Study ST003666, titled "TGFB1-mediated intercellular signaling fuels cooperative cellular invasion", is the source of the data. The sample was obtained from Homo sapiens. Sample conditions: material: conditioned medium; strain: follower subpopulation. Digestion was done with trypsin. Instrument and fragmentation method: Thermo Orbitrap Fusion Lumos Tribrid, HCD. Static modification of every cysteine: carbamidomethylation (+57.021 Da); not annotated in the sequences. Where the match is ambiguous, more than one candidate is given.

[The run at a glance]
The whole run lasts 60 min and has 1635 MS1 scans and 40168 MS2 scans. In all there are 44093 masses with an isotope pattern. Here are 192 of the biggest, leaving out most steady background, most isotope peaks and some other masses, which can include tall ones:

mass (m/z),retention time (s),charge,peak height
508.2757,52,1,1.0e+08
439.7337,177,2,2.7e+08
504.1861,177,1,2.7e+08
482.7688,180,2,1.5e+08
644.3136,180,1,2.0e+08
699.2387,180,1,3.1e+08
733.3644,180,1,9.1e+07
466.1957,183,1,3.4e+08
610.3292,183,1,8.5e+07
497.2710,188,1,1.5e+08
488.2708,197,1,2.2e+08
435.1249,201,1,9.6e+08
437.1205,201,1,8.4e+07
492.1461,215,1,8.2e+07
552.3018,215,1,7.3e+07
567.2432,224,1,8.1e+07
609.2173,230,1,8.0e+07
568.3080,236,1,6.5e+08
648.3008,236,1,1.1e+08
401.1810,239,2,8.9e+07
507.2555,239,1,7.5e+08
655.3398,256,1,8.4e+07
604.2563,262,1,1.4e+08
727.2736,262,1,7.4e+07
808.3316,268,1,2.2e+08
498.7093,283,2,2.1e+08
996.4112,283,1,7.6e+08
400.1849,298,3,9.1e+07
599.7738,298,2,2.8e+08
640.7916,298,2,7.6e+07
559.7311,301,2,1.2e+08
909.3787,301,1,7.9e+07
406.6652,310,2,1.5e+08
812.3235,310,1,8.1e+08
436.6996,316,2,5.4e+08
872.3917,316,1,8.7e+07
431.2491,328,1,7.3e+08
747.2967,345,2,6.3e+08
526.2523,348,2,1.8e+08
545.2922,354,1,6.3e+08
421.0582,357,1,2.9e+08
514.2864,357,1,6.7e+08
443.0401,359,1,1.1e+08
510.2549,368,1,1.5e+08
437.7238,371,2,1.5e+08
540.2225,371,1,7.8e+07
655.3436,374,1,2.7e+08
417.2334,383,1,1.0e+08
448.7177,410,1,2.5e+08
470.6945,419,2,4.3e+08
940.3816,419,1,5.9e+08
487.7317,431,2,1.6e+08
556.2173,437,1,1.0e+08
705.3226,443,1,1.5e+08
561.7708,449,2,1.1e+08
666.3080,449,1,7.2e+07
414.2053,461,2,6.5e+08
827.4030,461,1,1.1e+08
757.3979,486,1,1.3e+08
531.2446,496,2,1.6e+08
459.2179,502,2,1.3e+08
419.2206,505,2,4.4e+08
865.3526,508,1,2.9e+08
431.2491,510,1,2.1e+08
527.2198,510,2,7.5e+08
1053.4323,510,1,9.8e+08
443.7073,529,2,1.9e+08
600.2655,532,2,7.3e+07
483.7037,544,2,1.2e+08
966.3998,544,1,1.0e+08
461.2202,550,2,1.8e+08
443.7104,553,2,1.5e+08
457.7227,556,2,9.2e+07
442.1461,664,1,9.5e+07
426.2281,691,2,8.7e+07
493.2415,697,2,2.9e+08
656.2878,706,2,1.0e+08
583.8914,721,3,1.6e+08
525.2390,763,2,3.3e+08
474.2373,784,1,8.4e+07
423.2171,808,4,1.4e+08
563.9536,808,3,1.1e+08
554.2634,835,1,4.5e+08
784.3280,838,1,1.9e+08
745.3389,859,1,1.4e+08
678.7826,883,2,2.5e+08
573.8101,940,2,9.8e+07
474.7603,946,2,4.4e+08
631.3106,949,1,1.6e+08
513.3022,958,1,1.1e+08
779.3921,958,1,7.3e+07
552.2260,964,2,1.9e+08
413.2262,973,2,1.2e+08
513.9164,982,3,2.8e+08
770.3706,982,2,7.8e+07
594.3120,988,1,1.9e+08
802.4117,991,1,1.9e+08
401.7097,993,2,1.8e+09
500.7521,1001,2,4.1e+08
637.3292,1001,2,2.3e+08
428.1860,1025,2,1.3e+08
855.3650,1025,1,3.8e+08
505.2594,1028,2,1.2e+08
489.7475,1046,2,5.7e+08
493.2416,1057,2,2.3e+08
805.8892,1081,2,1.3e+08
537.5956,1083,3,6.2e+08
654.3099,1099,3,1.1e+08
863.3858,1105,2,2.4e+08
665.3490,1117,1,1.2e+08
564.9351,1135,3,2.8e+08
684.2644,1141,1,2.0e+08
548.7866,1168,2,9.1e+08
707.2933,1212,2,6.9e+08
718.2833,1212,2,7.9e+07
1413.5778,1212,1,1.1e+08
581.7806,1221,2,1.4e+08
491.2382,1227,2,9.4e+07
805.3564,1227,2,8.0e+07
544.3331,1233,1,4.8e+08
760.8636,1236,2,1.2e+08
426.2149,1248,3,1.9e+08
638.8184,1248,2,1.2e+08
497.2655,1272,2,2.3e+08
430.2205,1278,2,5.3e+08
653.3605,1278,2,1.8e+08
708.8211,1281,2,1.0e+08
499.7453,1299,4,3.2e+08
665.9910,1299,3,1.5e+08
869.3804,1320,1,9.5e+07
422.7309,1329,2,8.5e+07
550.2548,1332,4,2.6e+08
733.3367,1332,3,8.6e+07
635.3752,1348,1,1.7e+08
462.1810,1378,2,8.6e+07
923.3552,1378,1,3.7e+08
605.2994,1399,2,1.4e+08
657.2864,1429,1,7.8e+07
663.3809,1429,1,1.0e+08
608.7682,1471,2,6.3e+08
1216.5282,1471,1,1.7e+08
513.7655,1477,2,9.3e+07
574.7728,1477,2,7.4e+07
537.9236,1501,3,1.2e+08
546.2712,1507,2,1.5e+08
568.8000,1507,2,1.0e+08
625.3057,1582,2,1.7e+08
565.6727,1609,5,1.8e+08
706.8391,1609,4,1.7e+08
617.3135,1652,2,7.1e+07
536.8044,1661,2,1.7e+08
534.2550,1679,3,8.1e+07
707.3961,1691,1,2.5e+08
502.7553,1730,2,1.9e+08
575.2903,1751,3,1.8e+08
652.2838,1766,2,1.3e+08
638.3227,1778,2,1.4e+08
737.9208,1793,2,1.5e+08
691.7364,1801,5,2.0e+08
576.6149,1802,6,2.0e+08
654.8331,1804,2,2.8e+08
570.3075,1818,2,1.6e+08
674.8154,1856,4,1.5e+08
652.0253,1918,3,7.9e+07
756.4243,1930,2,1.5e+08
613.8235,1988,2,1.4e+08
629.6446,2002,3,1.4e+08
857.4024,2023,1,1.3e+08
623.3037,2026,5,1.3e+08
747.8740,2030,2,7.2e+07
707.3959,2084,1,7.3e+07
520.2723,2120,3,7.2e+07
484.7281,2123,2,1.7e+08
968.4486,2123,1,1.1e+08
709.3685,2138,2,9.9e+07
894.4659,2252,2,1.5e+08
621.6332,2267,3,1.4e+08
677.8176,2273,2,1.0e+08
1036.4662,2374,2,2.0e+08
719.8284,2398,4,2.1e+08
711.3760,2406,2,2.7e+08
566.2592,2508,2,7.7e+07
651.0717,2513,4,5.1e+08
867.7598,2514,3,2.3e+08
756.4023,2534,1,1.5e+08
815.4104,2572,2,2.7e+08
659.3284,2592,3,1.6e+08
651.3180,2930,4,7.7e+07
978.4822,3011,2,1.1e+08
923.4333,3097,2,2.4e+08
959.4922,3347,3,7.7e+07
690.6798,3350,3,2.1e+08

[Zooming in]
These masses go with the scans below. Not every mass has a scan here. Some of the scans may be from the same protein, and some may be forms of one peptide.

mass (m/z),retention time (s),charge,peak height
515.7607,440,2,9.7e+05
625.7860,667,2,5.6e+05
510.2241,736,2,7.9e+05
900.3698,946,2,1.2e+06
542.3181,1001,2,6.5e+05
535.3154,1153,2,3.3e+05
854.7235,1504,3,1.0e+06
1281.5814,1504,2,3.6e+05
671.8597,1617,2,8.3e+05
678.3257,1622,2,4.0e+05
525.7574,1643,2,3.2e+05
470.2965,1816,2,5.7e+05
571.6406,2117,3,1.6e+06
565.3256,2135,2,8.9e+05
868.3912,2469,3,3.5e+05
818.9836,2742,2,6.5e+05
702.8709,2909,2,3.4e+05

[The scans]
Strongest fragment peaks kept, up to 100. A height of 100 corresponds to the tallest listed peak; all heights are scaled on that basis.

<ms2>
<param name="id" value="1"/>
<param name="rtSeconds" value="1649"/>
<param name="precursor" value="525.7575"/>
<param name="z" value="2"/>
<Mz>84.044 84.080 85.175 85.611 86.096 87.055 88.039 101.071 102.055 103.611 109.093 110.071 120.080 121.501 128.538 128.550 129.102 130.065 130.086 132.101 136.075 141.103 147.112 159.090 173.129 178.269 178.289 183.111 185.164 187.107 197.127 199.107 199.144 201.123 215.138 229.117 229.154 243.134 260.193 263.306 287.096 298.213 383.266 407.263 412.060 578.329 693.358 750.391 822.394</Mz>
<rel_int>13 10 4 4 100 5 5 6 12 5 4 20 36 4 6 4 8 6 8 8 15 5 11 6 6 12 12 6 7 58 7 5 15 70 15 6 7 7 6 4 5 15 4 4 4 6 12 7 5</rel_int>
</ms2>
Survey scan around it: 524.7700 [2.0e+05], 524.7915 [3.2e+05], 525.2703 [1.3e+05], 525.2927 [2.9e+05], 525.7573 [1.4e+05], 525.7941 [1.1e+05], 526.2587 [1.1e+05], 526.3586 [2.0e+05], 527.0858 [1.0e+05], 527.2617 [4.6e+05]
Ion assignments: 147.11 = y1, 260.19 = y2, 407.26 = y3, 578.33 = y5, 693.36 = y6, 822.39 = y7, 229.12 = b2, 129.10 = y1-H2O, 130.09 = y1-NH3, 88.04 = a1, 201.12 = a2, 215.14 = int LE-CO, 243.13 = int LE, 287.10 = int DGN, 84.04 = imm E-H2O, 84.08 = imm K-NH3, 86.10 = imm L/I, 87.06 = imm N, 102.06 = imm E, 120.08 = imm F
First choice: DLEDGNFLK - probable, 85%
Protein: 5'-nucleotidase domain-containing protein 1 (NT5DC1, Q5TFE4)

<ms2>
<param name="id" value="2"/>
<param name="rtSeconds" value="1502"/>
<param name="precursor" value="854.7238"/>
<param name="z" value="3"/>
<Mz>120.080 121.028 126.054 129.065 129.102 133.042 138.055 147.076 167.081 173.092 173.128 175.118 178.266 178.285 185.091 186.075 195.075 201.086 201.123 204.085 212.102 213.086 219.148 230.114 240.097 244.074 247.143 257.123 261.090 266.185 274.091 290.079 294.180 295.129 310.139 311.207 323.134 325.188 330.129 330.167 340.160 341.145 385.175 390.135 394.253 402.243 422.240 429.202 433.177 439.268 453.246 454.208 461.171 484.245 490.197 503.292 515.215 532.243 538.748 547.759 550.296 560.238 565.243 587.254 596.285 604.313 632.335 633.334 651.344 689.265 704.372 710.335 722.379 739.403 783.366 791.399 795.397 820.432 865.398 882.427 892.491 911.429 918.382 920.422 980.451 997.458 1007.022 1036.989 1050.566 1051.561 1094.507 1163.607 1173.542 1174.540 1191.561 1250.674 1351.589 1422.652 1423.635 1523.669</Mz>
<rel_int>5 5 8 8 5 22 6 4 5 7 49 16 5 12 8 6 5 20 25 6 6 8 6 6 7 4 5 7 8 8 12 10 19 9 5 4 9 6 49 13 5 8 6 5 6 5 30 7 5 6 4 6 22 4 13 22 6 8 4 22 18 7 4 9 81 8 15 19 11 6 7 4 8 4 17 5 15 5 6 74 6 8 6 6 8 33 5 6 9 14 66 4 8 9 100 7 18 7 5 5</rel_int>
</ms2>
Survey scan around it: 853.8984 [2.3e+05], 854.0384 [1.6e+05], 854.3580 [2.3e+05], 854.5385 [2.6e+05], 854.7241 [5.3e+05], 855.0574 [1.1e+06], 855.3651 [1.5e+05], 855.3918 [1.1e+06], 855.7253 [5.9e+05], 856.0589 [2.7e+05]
Ion assignments: 175.12 = y1, 402.24 = y3, 503.29 = y4, 632.34 = y5, 795.40 = y6, 882.43 = y7, 997.46 = y8, 1094.51 = y9, 547.76 = y9^2+, 1191.56 = y10, 596.29 = y10^2+, 1351.59 = y11, 1523.67 = y13, 1036.99 = y18^2+, 201.12 = b2, 330.17 = b3, 490.20 = b4, 587.25 = b5, 783.37 = b7, 911.43 = b8, 865.40 = y7-NH3, 538.75 = y9-H2O^2+, 1173.54 = y10-H2O, 1174.54 = y10-NH3, 173.13 = a2, 173.09 = int TA, 185.09 = int PD-CO, 212.10 = int QT-H2O, 213.09 = int PD, 230.11 = int QT, 257.12 = int QQ, 290.08 = int EC, 294.18 = int PPV, 310.14 = int PPD, 325.19 = int PVQ, 422.24 = int PPVQ, 453.25 = int PVQQ, 454.21 = int CPPV, 550.30 = int PPVQQ, 651.34 = int PPVQQT, 133.04 = imm C(cam)
First choice: TVECPPVQQTACPPDSYETQVR - confident, 99%
Protein: Cysteine-rich motor neuron 1 protein (CRIM1, Q9NZV1)

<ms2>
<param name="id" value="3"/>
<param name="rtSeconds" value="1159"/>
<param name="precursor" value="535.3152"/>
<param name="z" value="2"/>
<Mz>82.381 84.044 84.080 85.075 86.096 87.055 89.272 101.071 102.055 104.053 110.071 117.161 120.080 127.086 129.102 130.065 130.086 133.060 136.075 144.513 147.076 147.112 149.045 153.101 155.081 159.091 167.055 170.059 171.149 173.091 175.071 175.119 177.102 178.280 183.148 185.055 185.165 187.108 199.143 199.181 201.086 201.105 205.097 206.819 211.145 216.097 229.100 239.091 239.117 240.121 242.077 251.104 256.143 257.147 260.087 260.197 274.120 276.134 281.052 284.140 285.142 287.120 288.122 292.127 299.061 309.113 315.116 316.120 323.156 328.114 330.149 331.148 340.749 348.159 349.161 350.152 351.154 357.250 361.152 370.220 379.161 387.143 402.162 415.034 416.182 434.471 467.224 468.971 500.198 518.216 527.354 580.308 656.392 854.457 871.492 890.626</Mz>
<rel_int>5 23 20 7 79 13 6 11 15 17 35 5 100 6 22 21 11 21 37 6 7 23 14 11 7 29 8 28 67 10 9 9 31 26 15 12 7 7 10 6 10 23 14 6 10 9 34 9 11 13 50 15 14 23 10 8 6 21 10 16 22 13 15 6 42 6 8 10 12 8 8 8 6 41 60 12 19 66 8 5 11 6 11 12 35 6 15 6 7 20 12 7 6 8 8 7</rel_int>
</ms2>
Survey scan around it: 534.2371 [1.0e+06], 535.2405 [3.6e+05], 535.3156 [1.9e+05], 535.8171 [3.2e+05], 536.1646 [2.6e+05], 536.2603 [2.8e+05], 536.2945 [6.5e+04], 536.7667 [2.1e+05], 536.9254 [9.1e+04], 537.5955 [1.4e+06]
Ion assignments: 147.11 = y1, 260.20 = y2, 357.25 = y3, 527.35 = y5, 656.39 = y6, 871.49 = y8, 199.14 = b2, 129.10 = y1-H2O, 130.09 = y1-NH3, 370.22 = y7-H2O^2+, 854.46 = y8-NH3, 171.15 = a2, 84.04 = imm E-H2O, 84.08 = imm K-NH3, 86.10 = imm L/I, 87.06 = imm N, 102.06 = imm E
First choice: VVNTEGIPIK - likely, 80%
Protein: Dynein light chain roadblock-type 1 (DYNLRB1, Q9NP97), if the peptide is right

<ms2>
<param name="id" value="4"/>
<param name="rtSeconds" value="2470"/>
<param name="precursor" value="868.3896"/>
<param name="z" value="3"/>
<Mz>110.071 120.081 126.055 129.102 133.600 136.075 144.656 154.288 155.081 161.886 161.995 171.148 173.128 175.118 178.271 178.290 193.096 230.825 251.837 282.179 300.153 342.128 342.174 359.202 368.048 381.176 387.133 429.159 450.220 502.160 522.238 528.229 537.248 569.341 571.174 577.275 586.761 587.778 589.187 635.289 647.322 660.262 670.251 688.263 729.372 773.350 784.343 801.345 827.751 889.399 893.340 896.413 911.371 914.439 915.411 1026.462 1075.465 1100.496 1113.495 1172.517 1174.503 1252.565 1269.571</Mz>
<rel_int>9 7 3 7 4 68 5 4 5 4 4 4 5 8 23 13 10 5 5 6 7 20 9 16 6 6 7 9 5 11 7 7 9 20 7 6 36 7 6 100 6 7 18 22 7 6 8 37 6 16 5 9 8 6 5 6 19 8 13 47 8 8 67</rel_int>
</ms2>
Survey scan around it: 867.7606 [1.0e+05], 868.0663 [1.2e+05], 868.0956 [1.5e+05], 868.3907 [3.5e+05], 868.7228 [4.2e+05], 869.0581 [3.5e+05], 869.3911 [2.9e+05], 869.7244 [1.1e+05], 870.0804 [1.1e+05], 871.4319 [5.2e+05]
Ion assignments: 175.12 = y1, 359.20 = y3, 569.34 = y5, 729.37 = y6, 889.40 = y7, 1075.47 = y9, 1172.52 = y10, 586.76 = y10^2+, 1269.57 = y11, 635.29 = y11^2+, 387.13 = b3, 502.16 = b4, 589.19 = b5, 688.26 = b6, 801.35 = b7, 1100.50 = b10, 342.17 = y3-NH3, 670.25 = b6-H2O, 896.41 = b8-H2O, 660.26 = a6, 773.35 = a7, 155.08 = int PG, 300.15 = int IEG, 342.13 = int PED, 381.18 = int PPGE, 429.16 = int PEDS, 528.23 = int PEDSV, 136.08 = imm Y
First choice: CPEDSVLIEGYAPPGECCPLPSR - confident, 99%
Protein: Cysteine-rich motor neuron 1 protein (CRIM1, Q9NZV1)

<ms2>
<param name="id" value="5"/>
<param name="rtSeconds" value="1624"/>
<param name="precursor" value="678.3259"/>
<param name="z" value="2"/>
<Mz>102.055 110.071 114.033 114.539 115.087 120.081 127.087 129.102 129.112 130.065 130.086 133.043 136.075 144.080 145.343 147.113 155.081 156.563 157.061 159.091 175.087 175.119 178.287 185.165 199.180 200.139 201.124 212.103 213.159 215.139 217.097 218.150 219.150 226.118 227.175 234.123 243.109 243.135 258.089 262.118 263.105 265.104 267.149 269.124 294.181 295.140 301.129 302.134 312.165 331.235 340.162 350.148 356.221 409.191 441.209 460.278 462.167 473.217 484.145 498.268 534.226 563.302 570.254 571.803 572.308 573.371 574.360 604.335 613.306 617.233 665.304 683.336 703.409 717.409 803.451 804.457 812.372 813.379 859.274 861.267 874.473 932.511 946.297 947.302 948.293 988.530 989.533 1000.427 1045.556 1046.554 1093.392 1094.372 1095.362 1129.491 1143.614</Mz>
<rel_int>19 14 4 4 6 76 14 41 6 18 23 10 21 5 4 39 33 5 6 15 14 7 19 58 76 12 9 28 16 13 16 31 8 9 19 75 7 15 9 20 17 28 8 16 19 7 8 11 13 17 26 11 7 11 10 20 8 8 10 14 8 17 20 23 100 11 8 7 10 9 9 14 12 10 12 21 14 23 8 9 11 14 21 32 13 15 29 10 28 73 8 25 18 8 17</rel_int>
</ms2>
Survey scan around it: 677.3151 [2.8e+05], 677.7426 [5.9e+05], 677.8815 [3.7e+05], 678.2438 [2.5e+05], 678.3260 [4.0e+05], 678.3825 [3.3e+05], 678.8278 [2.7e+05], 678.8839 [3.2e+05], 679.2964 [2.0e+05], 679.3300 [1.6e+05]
Ion assignments: 147.11 = y1, 294.18 = y2, 498.27 = y4, 613.31 = y5, 1000.43 = y9, 1129.49 = y10, 227.18 = b2, 356.22 = b3, 129.10 = y1-H2O, 130.09 = y1-NH3, 199.18 = a2, 102.06 = imm E, 120.08 = imm F
First choice: LIESGNEDGFFK - likely, 75%
Protein: Fibrillin-1 (FBN1, P35555), if the peptide is right

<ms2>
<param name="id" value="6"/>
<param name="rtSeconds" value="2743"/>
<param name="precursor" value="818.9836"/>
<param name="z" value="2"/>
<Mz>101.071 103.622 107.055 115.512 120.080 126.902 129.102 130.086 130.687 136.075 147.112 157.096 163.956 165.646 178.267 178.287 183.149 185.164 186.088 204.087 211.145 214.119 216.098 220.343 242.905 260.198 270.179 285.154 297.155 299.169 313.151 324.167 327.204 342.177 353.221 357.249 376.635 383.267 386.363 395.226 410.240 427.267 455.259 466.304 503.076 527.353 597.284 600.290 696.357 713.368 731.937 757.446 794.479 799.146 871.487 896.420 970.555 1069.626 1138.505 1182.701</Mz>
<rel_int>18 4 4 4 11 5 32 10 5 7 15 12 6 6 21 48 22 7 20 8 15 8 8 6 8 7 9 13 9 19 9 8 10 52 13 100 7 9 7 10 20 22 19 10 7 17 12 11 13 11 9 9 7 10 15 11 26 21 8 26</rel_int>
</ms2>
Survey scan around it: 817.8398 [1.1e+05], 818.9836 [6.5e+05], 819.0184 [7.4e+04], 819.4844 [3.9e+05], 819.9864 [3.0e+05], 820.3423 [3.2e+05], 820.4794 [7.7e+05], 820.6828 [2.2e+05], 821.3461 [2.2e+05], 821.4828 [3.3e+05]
Ion assignments: 147.11 = y1, 260.20 = y2, 357.25 = y3, 527.35 = y5, 757.45 = y7, 871.49 = y8, 970.56 = y9, 1069.63 = y10, 1182.70 = y11, 157.10 = b2, 285.15 = b3, 342.18 = b4, 455.26 = b5, 130.09 = y1-NH3, 731.94 = y14-H2O^2+, 324.17 = b4-H2O, 129.10 = a2, 427.27 = a5, 183.15 = int IP-CO, 186.09 = int QG, 211.15 = int IP, 214.12 = int VN, 216.10 = int NT, 299.17 = int QGI, 383.27 = int GIIV, 101.07 = imm Q
First choice: GVQGIIVVNTEGIPIK - confident, 99%
Protein: Dynein light chain roadblock-type 1 (DYNLRB1, Q9NP97)

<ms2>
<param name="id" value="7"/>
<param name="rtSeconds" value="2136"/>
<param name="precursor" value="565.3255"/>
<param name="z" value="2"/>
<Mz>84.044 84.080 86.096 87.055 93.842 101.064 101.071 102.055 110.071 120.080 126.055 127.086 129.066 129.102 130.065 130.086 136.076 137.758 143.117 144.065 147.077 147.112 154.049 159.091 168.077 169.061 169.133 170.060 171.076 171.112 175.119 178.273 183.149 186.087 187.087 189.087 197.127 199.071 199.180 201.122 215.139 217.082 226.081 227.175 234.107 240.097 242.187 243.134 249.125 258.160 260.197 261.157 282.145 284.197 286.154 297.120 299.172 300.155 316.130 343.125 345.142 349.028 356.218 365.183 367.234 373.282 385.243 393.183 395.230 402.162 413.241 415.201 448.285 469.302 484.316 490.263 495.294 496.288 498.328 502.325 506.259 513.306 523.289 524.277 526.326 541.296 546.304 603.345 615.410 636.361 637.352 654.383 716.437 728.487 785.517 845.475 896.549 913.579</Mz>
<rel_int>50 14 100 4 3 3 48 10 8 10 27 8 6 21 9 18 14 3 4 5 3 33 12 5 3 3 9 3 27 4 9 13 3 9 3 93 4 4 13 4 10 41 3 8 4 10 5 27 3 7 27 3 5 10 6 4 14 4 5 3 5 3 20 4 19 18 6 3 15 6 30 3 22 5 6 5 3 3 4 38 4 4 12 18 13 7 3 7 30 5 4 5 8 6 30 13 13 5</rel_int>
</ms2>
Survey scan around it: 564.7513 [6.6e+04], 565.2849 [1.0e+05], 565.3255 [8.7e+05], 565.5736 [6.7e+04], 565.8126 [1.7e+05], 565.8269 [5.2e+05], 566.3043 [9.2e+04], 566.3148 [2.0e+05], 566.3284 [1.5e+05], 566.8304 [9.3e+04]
Ion assignments: 147.11 = y1, 260.20 = y2, 373.28 = y3, 502.33 = y4, 615.41 = y5, 728.49 = y6, 785.52 = y7, 913.58 = y8, 217.08 = b2, 345.14 = b3, 402.16 = b4, 129.10 = y1-H2O, 130.09 = y1-NH3, 242.19 = y2-H2O, 484.32 = y4-H2O, 896.55 = y8-NH3, 448.29 = y8-H2O^2+, 513.31 = y9-NH3^2+, 199.07 = b2-H2O, 189.09 = a2, 143.12 = int GL-CO, 171.11 = int GL, 186.09 = int QG, 199.18 = int LI-CO, 215.14 = int IE-CO, 227.18 = int LI, 243.13 = int IE, 284.20 = int GLI, 299.17 = int QGL, 356.22 = int LIE, 413.24 = int GLIE, 469.30 = int LIEI, 84.04 = imm E-H2O, 84.08 = imm K-NH3, 86.10 = imm L/I, 101.07 = imm Q, 102.06 = imm E
First choice: SEQGLIEILK - confident, 99%
Protein: Programmed cell death protein 5 (PDCD5, O14737)

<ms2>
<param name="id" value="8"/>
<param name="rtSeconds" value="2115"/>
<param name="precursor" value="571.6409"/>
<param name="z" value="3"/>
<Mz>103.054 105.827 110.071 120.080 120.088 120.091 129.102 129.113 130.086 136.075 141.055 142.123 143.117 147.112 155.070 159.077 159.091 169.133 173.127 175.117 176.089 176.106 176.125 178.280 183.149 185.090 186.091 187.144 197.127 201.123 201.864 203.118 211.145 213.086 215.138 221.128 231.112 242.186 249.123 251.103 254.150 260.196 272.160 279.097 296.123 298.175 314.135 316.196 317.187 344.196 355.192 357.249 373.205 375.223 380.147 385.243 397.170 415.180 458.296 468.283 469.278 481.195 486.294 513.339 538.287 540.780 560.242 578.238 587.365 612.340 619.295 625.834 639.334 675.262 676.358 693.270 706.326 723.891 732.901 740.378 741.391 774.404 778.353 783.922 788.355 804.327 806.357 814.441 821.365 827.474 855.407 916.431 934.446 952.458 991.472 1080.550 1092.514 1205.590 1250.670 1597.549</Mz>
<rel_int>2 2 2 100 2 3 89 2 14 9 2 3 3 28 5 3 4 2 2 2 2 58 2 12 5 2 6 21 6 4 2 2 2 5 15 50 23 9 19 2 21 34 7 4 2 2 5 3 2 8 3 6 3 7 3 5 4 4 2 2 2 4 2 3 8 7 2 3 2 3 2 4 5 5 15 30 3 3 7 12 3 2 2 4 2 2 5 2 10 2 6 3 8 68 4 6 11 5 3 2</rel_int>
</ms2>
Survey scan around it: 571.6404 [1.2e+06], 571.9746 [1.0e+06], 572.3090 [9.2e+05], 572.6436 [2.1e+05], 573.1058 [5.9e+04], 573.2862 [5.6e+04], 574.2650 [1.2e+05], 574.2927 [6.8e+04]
Ion assignments: 147.11 = y1, 260.20 = y2, 375.22 = y3, 538.29 = y4, 639.33 = y5, 740.38 = y6, 855.41 = y7, 952.46 = y8, 1080.55 = y9, 540.78 = y9^2+, 1250.67 = y11, 625.83 = y11^2+, 676.36 = y12^2+, 732.90 = y13^2+, 249.12 = b2, 129.10 = y1-H2O, 130.09 = y1-NH3, 242.19 = y2-H2O, 934.45 = y8-H2O, 723.89 = y13-H2O^2+, 231.11 = b2-H2O, 344.20 = b3-H2O, 221.13 = a2, 159.08 = int TG, 185.09 = int PD-CO, 187.14 = int TL-CO, 197.13 = int TL-H2O, 213.09 = int PD, 215.14 = int TL, 251.10 = int YD-CO, 254.15 = int LTG-H2O, 272.16 = int LTG, 279.10 = int YD, 296.12 = int PDT-H2O, 314.14 = int PDT, 373.21 = int TLTG, 380.15 = int TYD, 385.24 = int LTGL, 415.18 = int PDTT, 481.20 = int DTTY, 693.27 = int PDTTYD, 120.08 = imm F, 136.08 = imm Y
First choice: FTLTGLKPDTTYDIK - confident, 99%
Protein: Receptor-type tyrosine-protein phosphatase F (PTPRF, P10586)

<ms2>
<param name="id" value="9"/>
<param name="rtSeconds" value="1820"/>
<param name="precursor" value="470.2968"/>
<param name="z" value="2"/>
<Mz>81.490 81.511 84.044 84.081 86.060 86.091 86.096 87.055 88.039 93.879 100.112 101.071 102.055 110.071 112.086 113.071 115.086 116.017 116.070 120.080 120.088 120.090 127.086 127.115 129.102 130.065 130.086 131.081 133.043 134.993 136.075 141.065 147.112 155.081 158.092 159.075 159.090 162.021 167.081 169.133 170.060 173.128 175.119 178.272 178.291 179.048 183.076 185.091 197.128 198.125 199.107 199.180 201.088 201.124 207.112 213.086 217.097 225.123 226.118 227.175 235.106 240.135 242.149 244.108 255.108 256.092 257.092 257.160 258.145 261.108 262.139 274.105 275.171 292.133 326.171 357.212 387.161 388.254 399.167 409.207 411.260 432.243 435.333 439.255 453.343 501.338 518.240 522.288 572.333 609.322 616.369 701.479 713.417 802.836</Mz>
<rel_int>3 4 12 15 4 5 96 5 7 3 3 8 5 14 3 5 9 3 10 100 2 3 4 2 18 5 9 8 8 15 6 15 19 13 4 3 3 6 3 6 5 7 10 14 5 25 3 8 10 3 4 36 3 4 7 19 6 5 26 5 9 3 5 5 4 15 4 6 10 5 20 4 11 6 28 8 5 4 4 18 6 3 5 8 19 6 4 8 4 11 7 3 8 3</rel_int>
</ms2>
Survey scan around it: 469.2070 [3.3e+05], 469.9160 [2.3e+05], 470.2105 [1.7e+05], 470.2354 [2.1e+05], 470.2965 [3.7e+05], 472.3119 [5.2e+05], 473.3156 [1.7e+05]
Ion assignments: 147.11 = y1, 275.17 = y2, 388.25 = y3, 501.34 = y4, 616.37 = y5, 713.42 = y6, 357.21 = y6^2+, 227.18 = b2, 439.26 = b4, 129.10 = y1-H2O, 130.09 = y1-NH3, 257.16 = y2-H2O, 258.15 = y2-NH3, 199.18 = a2, 411.26 = a4, 326.17 = int LPD, 84.04 = imm Q-NH3, 84.08 = imm K-NH3, 86.10 = imm L/I, 88.04 = imm D, 101.07 = imm Q
First choice: LLPDLIQK - probable, 90%
Protein: Puromycin-sensitive aminopeptidase (NPEPPS, P55786)

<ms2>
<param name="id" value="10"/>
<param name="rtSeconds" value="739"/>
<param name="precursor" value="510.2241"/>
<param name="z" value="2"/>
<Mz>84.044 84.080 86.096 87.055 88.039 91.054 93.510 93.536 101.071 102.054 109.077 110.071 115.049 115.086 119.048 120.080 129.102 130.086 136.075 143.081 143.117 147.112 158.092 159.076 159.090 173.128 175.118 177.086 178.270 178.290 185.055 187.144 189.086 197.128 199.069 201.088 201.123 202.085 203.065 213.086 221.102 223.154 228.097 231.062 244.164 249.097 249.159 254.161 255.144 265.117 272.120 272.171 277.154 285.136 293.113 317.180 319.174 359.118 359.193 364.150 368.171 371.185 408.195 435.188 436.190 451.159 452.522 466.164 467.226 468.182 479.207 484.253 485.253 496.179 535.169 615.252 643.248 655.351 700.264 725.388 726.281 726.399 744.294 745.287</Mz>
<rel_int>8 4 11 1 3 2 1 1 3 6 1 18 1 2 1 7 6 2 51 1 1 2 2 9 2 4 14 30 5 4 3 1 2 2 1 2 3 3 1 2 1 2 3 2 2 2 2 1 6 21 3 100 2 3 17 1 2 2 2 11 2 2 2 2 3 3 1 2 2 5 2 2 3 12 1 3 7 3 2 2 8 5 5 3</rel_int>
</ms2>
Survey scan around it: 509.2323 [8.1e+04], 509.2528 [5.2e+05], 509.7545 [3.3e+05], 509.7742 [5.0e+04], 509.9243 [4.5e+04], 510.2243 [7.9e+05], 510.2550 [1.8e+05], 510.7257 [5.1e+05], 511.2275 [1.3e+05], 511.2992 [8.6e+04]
Ion assignments: 177.09 = y2, 231.06 = b2, 359.12 = b3, 496.18 = b4, 643.25 = b5, 744.29 = b6, 159.08 = y2-H2O, 359.19 = y4-H2O, 726.28 = b6-H2O, 88.04 = a1, 203.07 = a2, 468.18 = a4, 615.25 = a5, 485.25 = int HFTV, 84.04 = imm Q-NH3, 101.07 = imm Q, 110.07 = imm H, 120.08 = imm F
First choice: DDQHFTVTG - confident, 98%
Protein: Receptor-type tyrosine-protein phosphatase F (PTPRF, P10586)

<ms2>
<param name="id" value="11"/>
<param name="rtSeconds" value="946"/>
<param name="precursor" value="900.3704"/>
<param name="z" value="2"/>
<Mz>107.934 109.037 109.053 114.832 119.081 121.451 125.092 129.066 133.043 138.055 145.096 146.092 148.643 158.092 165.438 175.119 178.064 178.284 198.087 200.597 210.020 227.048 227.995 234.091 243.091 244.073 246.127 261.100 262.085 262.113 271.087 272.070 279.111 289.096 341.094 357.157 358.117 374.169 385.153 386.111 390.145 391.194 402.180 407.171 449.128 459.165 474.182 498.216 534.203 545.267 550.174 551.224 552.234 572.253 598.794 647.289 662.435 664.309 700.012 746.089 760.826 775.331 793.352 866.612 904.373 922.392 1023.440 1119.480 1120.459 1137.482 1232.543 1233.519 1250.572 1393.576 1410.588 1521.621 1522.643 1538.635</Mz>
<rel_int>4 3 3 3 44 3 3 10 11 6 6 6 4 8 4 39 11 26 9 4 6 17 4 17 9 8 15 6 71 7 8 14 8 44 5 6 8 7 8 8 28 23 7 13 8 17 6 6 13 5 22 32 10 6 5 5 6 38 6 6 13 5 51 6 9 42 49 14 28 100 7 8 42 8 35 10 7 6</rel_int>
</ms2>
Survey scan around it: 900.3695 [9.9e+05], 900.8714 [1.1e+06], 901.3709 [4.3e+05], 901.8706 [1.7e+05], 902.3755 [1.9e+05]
Ion assignments: 175.12 = y1, 391.19 = y3, 551.22 = y4, 664.31 = y5, 793.35 = y6, 922.39 = y7, 1023.44 = y8, 1137.48 = y9, 1250.57 = y10, 1410.59 = y11, 262.09 = b2, 390.15 = b3, 550.17 = b4, 158.09 = y1-NH3, 374.17 = y3-NH3, 1119.48 = y9-H2O, 1120.46 = y9-NH3, 1393.58 = y11-NH3, 1521.62 = y12-NH3, 760.83 = y12-H2O^2+, 244.07 = b2-H2O, 234.09 = a2, 261.10 = int CQ-CO, 289.10 = int CQ, 402.18 = int QCI, 449.13 = int CQC, 474.18 = int NTEE, 133.04 = imm C(cam)
First choice: TCQCINTEELCSER - confident, 99%
Protein: Cysteine-rich motor neuron 1 protein (CRIM1, Q9NZV1)

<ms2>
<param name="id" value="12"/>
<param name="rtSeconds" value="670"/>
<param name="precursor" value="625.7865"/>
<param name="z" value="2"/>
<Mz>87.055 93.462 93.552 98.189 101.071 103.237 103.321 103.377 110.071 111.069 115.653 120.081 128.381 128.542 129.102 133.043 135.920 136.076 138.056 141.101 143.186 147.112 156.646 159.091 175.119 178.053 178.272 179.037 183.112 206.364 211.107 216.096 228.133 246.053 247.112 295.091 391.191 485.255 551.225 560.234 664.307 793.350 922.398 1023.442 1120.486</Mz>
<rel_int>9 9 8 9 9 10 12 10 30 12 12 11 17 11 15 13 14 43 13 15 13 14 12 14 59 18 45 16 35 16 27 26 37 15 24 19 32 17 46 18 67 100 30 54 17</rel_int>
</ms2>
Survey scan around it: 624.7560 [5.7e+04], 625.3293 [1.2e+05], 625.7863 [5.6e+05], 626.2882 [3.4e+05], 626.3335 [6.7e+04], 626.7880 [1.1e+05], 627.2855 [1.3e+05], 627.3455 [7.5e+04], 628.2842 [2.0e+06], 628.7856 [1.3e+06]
Against scan 11, this peptide measures about 549.17 Da lighter. Recurring here: that scan's y1, y3, y4, y5, y6, y7 and y8.
Ion assignments: 175.12 = y1, 391.19 = y3, 551.23 = y4, 664.31 = y5, 793.35 = y6, 922.40 = y7, 1023.44 = y8, 228.13 = b2, 560.23 = y9-H2O^2+, 211.11 = b2-NH3, 216.10 = int NT, 87.06 = imm N, 133.04 = imm C(cam)
First choice: INTEELCSER - confident, 99%
Protein: Cysteine-rich motor neuron 1 protein (CRIM1, Q9NZV1)

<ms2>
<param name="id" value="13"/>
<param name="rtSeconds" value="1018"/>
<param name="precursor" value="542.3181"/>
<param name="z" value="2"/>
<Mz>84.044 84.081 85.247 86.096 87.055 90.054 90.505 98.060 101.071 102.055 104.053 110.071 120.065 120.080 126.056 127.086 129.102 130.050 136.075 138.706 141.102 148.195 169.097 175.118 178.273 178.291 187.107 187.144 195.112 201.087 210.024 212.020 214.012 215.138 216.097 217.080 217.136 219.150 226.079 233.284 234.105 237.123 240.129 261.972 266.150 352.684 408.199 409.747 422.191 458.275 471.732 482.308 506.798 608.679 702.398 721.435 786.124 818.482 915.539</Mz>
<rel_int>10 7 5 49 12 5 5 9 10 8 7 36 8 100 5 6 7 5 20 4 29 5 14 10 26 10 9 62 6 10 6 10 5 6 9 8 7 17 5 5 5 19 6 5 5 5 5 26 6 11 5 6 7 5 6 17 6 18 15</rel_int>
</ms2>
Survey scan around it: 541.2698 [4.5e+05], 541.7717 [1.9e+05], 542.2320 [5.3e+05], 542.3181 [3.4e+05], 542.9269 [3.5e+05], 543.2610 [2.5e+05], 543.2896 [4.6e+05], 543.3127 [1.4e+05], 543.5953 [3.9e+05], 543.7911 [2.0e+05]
Ion assignments: 175.12 = y1, 482.31 = y4, 721.44 = y7, 818.48 = y8, 409.75 = y8^2+, 915.54 = y9, 458.28 = y9^2+, 506.80 = y10^2+, 169.10 = b2, 266.15 = b3, 141.10 = a2, 86.10 = imm L/I
First choice: APPPPAAPLPR - confident, 99%
Protein: Sortilin (SORT1, Q99523)

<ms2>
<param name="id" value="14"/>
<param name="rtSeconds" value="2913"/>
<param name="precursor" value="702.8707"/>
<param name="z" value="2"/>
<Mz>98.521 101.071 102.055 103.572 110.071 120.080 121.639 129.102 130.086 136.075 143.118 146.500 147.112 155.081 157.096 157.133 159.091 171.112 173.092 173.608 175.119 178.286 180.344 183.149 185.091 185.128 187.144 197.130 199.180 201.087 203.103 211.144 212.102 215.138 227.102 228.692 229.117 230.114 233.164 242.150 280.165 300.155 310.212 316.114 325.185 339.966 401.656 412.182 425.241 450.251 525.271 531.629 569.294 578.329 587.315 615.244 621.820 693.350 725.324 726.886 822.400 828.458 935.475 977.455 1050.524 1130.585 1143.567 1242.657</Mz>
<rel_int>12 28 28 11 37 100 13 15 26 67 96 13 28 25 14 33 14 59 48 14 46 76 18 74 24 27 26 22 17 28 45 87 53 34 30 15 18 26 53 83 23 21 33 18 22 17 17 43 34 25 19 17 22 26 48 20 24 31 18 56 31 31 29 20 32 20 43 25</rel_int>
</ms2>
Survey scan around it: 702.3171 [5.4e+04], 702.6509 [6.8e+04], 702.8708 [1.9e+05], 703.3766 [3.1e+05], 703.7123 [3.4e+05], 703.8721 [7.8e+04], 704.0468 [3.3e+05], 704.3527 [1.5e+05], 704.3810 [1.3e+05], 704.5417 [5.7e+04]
Compared with scan 1, this peptide measures about 354.23 Da heavier. Recurring here: scan 1's y1, y5, y6 and y7.
Ion assignments: 147.11 = y1, 578.33 = y5, 693.35 = y6, 822.40 = y7, 935.48 = y8, 1050.52 = y9, 171.11 = b2, 242.15 = b3, 129.10 = y1-H2O, 130.09 = y1-NH3, 143.12 = a2, 300.16 = int ALD, 102.06 = imm E, 120.08 = imm F
First choice: GLALDLEDGNFLK - confident, 99%
Protein: 5'-nucleotidase domain-containing protein 1 (NT5DC1, Q5TFE4)

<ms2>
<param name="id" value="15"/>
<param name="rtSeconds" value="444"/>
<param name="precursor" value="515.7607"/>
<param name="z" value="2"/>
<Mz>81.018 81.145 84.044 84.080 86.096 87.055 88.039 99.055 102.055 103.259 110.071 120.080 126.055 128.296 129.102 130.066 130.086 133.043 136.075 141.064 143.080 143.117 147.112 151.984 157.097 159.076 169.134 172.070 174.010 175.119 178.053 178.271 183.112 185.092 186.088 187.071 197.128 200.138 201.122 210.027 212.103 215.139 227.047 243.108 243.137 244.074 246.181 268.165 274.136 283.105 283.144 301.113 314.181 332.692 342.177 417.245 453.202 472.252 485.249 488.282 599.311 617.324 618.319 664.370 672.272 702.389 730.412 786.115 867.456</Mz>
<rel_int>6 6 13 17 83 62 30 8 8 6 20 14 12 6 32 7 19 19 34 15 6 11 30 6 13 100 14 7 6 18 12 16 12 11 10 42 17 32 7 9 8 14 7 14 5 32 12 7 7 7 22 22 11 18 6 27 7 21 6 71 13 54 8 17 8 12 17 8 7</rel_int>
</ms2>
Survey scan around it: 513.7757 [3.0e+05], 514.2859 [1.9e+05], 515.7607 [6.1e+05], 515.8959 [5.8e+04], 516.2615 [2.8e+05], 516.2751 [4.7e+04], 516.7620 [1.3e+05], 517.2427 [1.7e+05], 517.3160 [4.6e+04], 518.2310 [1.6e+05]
Ion assignments: 147.11 = y1, 246.18 = y2, 417.25 = y4, 488.28 = y5, 617.32 = y6, 730.41 = y7, 187.07 = b2, 301.11 = b3, 129.10 = y1-H2O, 130.09 = y1-NH3, 599.31 = y6-H2O, 283.11 = b3-H2O, 88.04 = a1, 159.08 = a2, 172.07 = int GN, 186.09 = int AN, 243.11 = int AGN, 342.18 = int AGNV, 84.04 = imm E-H2O, 84.08 = imm K-NH3, 86.10 = imm L/I, 87.06 = imm N, 102.06 = imm E
First choice: DANLEAGNVK - confident, 99%
Protein: Fibrillin-1 (FBN1, P35555)

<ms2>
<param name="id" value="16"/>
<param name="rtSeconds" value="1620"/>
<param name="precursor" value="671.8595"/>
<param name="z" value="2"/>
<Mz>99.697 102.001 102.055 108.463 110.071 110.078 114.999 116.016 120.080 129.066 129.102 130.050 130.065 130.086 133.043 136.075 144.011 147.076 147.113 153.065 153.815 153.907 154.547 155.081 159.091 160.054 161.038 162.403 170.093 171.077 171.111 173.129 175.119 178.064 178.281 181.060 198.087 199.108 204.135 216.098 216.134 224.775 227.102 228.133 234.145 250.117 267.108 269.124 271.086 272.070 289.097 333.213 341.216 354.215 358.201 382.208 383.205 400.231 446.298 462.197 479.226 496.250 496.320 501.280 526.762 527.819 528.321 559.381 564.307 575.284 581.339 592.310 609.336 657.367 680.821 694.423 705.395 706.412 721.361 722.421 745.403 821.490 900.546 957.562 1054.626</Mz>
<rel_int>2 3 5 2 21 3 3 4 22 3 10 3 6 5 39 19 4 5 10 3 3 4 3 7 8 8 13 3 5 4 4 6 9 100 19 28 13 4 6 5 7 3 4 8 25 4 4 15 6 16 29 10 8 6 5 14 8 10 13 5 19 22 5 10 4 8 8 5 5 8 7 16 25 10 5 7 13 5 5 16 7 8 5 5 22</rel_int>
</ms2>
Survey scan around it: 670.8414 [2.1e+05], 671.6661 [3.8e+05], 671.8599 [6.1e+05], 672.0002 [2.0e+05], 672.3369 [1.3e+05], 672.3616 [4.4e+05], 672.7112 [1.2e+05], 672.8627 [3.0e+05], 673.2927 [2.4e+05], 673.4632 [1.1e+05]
Ion assignments: 147.11 = y1, 234.15 = y2, 333.21 = y3, 446.30 = y4, 559.38 = y5, 900.55 = y8, 1054.63 = y10, 527.82 = y10^2+, 289.10 = b2, 129.10 = y1-H2O, 130.09 = y1-NH3, 216.13 = y2-H2O, 271.09 = b2-H2O, 272.07 = b2-NH3, 133.04 = a1, 269.12 = int PGN, 341.22 = int LNI, 382.21 = int PGNL, 496.25 = int PGNLN, 609.34 = int PGNLNI, 528.32 = y10^2+ 13C
First choice: CQPGNLNILVSK - confident, 99%
Protein: Cysteine-rich motor neuron 1 protein (CRIM1, Q9NZV1)

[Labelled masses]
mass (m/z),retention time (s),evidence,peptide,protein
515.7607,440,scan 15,DANLEAGNVK,FBN1
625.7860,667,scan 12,INTEELCSER,CRIM1
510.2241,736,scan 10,DDQHFTVTG,PTPRF
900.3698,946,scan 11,TCQCINTEELCSER,CRIM1
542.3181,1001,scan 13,APPPPAAPLPR,SORT1
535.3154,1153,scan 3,VVNTEGIPIK (uncertain),"DYNLRB1, if the peptide is right"
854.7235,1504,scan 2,TVECPPVQQTACPPDSYETQVR,CRIM1
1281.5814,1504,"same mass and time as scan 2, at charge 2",TVECPPVQQTACPPDSYETQVR,CRIM1
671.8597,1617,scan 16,CQPGNLNILVSK,CRIM1
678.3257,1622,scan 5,LIESGNEDGFFK (uncertain),"FBN1, if the peptide is right"
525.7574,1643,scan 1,DLEDGNFLK,NT5DC1
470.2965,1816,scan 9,LLPDLIQK,NPEPPS
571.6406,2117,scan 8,FTLTGLKPDTTYDIK,PTPRF
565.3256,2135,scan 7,SEQGLIEILK,PDCD5
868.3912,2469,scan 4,CPEDSVLIEGYAPPGECCPLPSR,CRIM1
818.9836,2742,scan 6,GVQGIIVVNTEGIPIK,DYNLRB1
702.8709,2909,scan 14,GLALDLEDGNFLK,NT5DC1

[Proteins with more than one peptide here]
- Scans 1 and 14: 2 peptides of 5'-nucleotidase domain-containing protein 1 (NT5DC1, Q5TFE4). These scans cover residues 65-77 of its 455 residues.
- Scans 2, 4, 11, 12 and 16: 5 peptides of Cysteine-rich motor neuron 1 protein (CRIM1, Q9NZV1). These scans cover residues 187-209, 222-233, 257-278 and 495-508 of its 1036 residues.
- Scans 8 and 10: 2 peptides of Receptor-type tyrosine-protein phosphatase F (PTPRF, P10586). These scans cover residues 873-881 and 973-987 of its 1907 residues.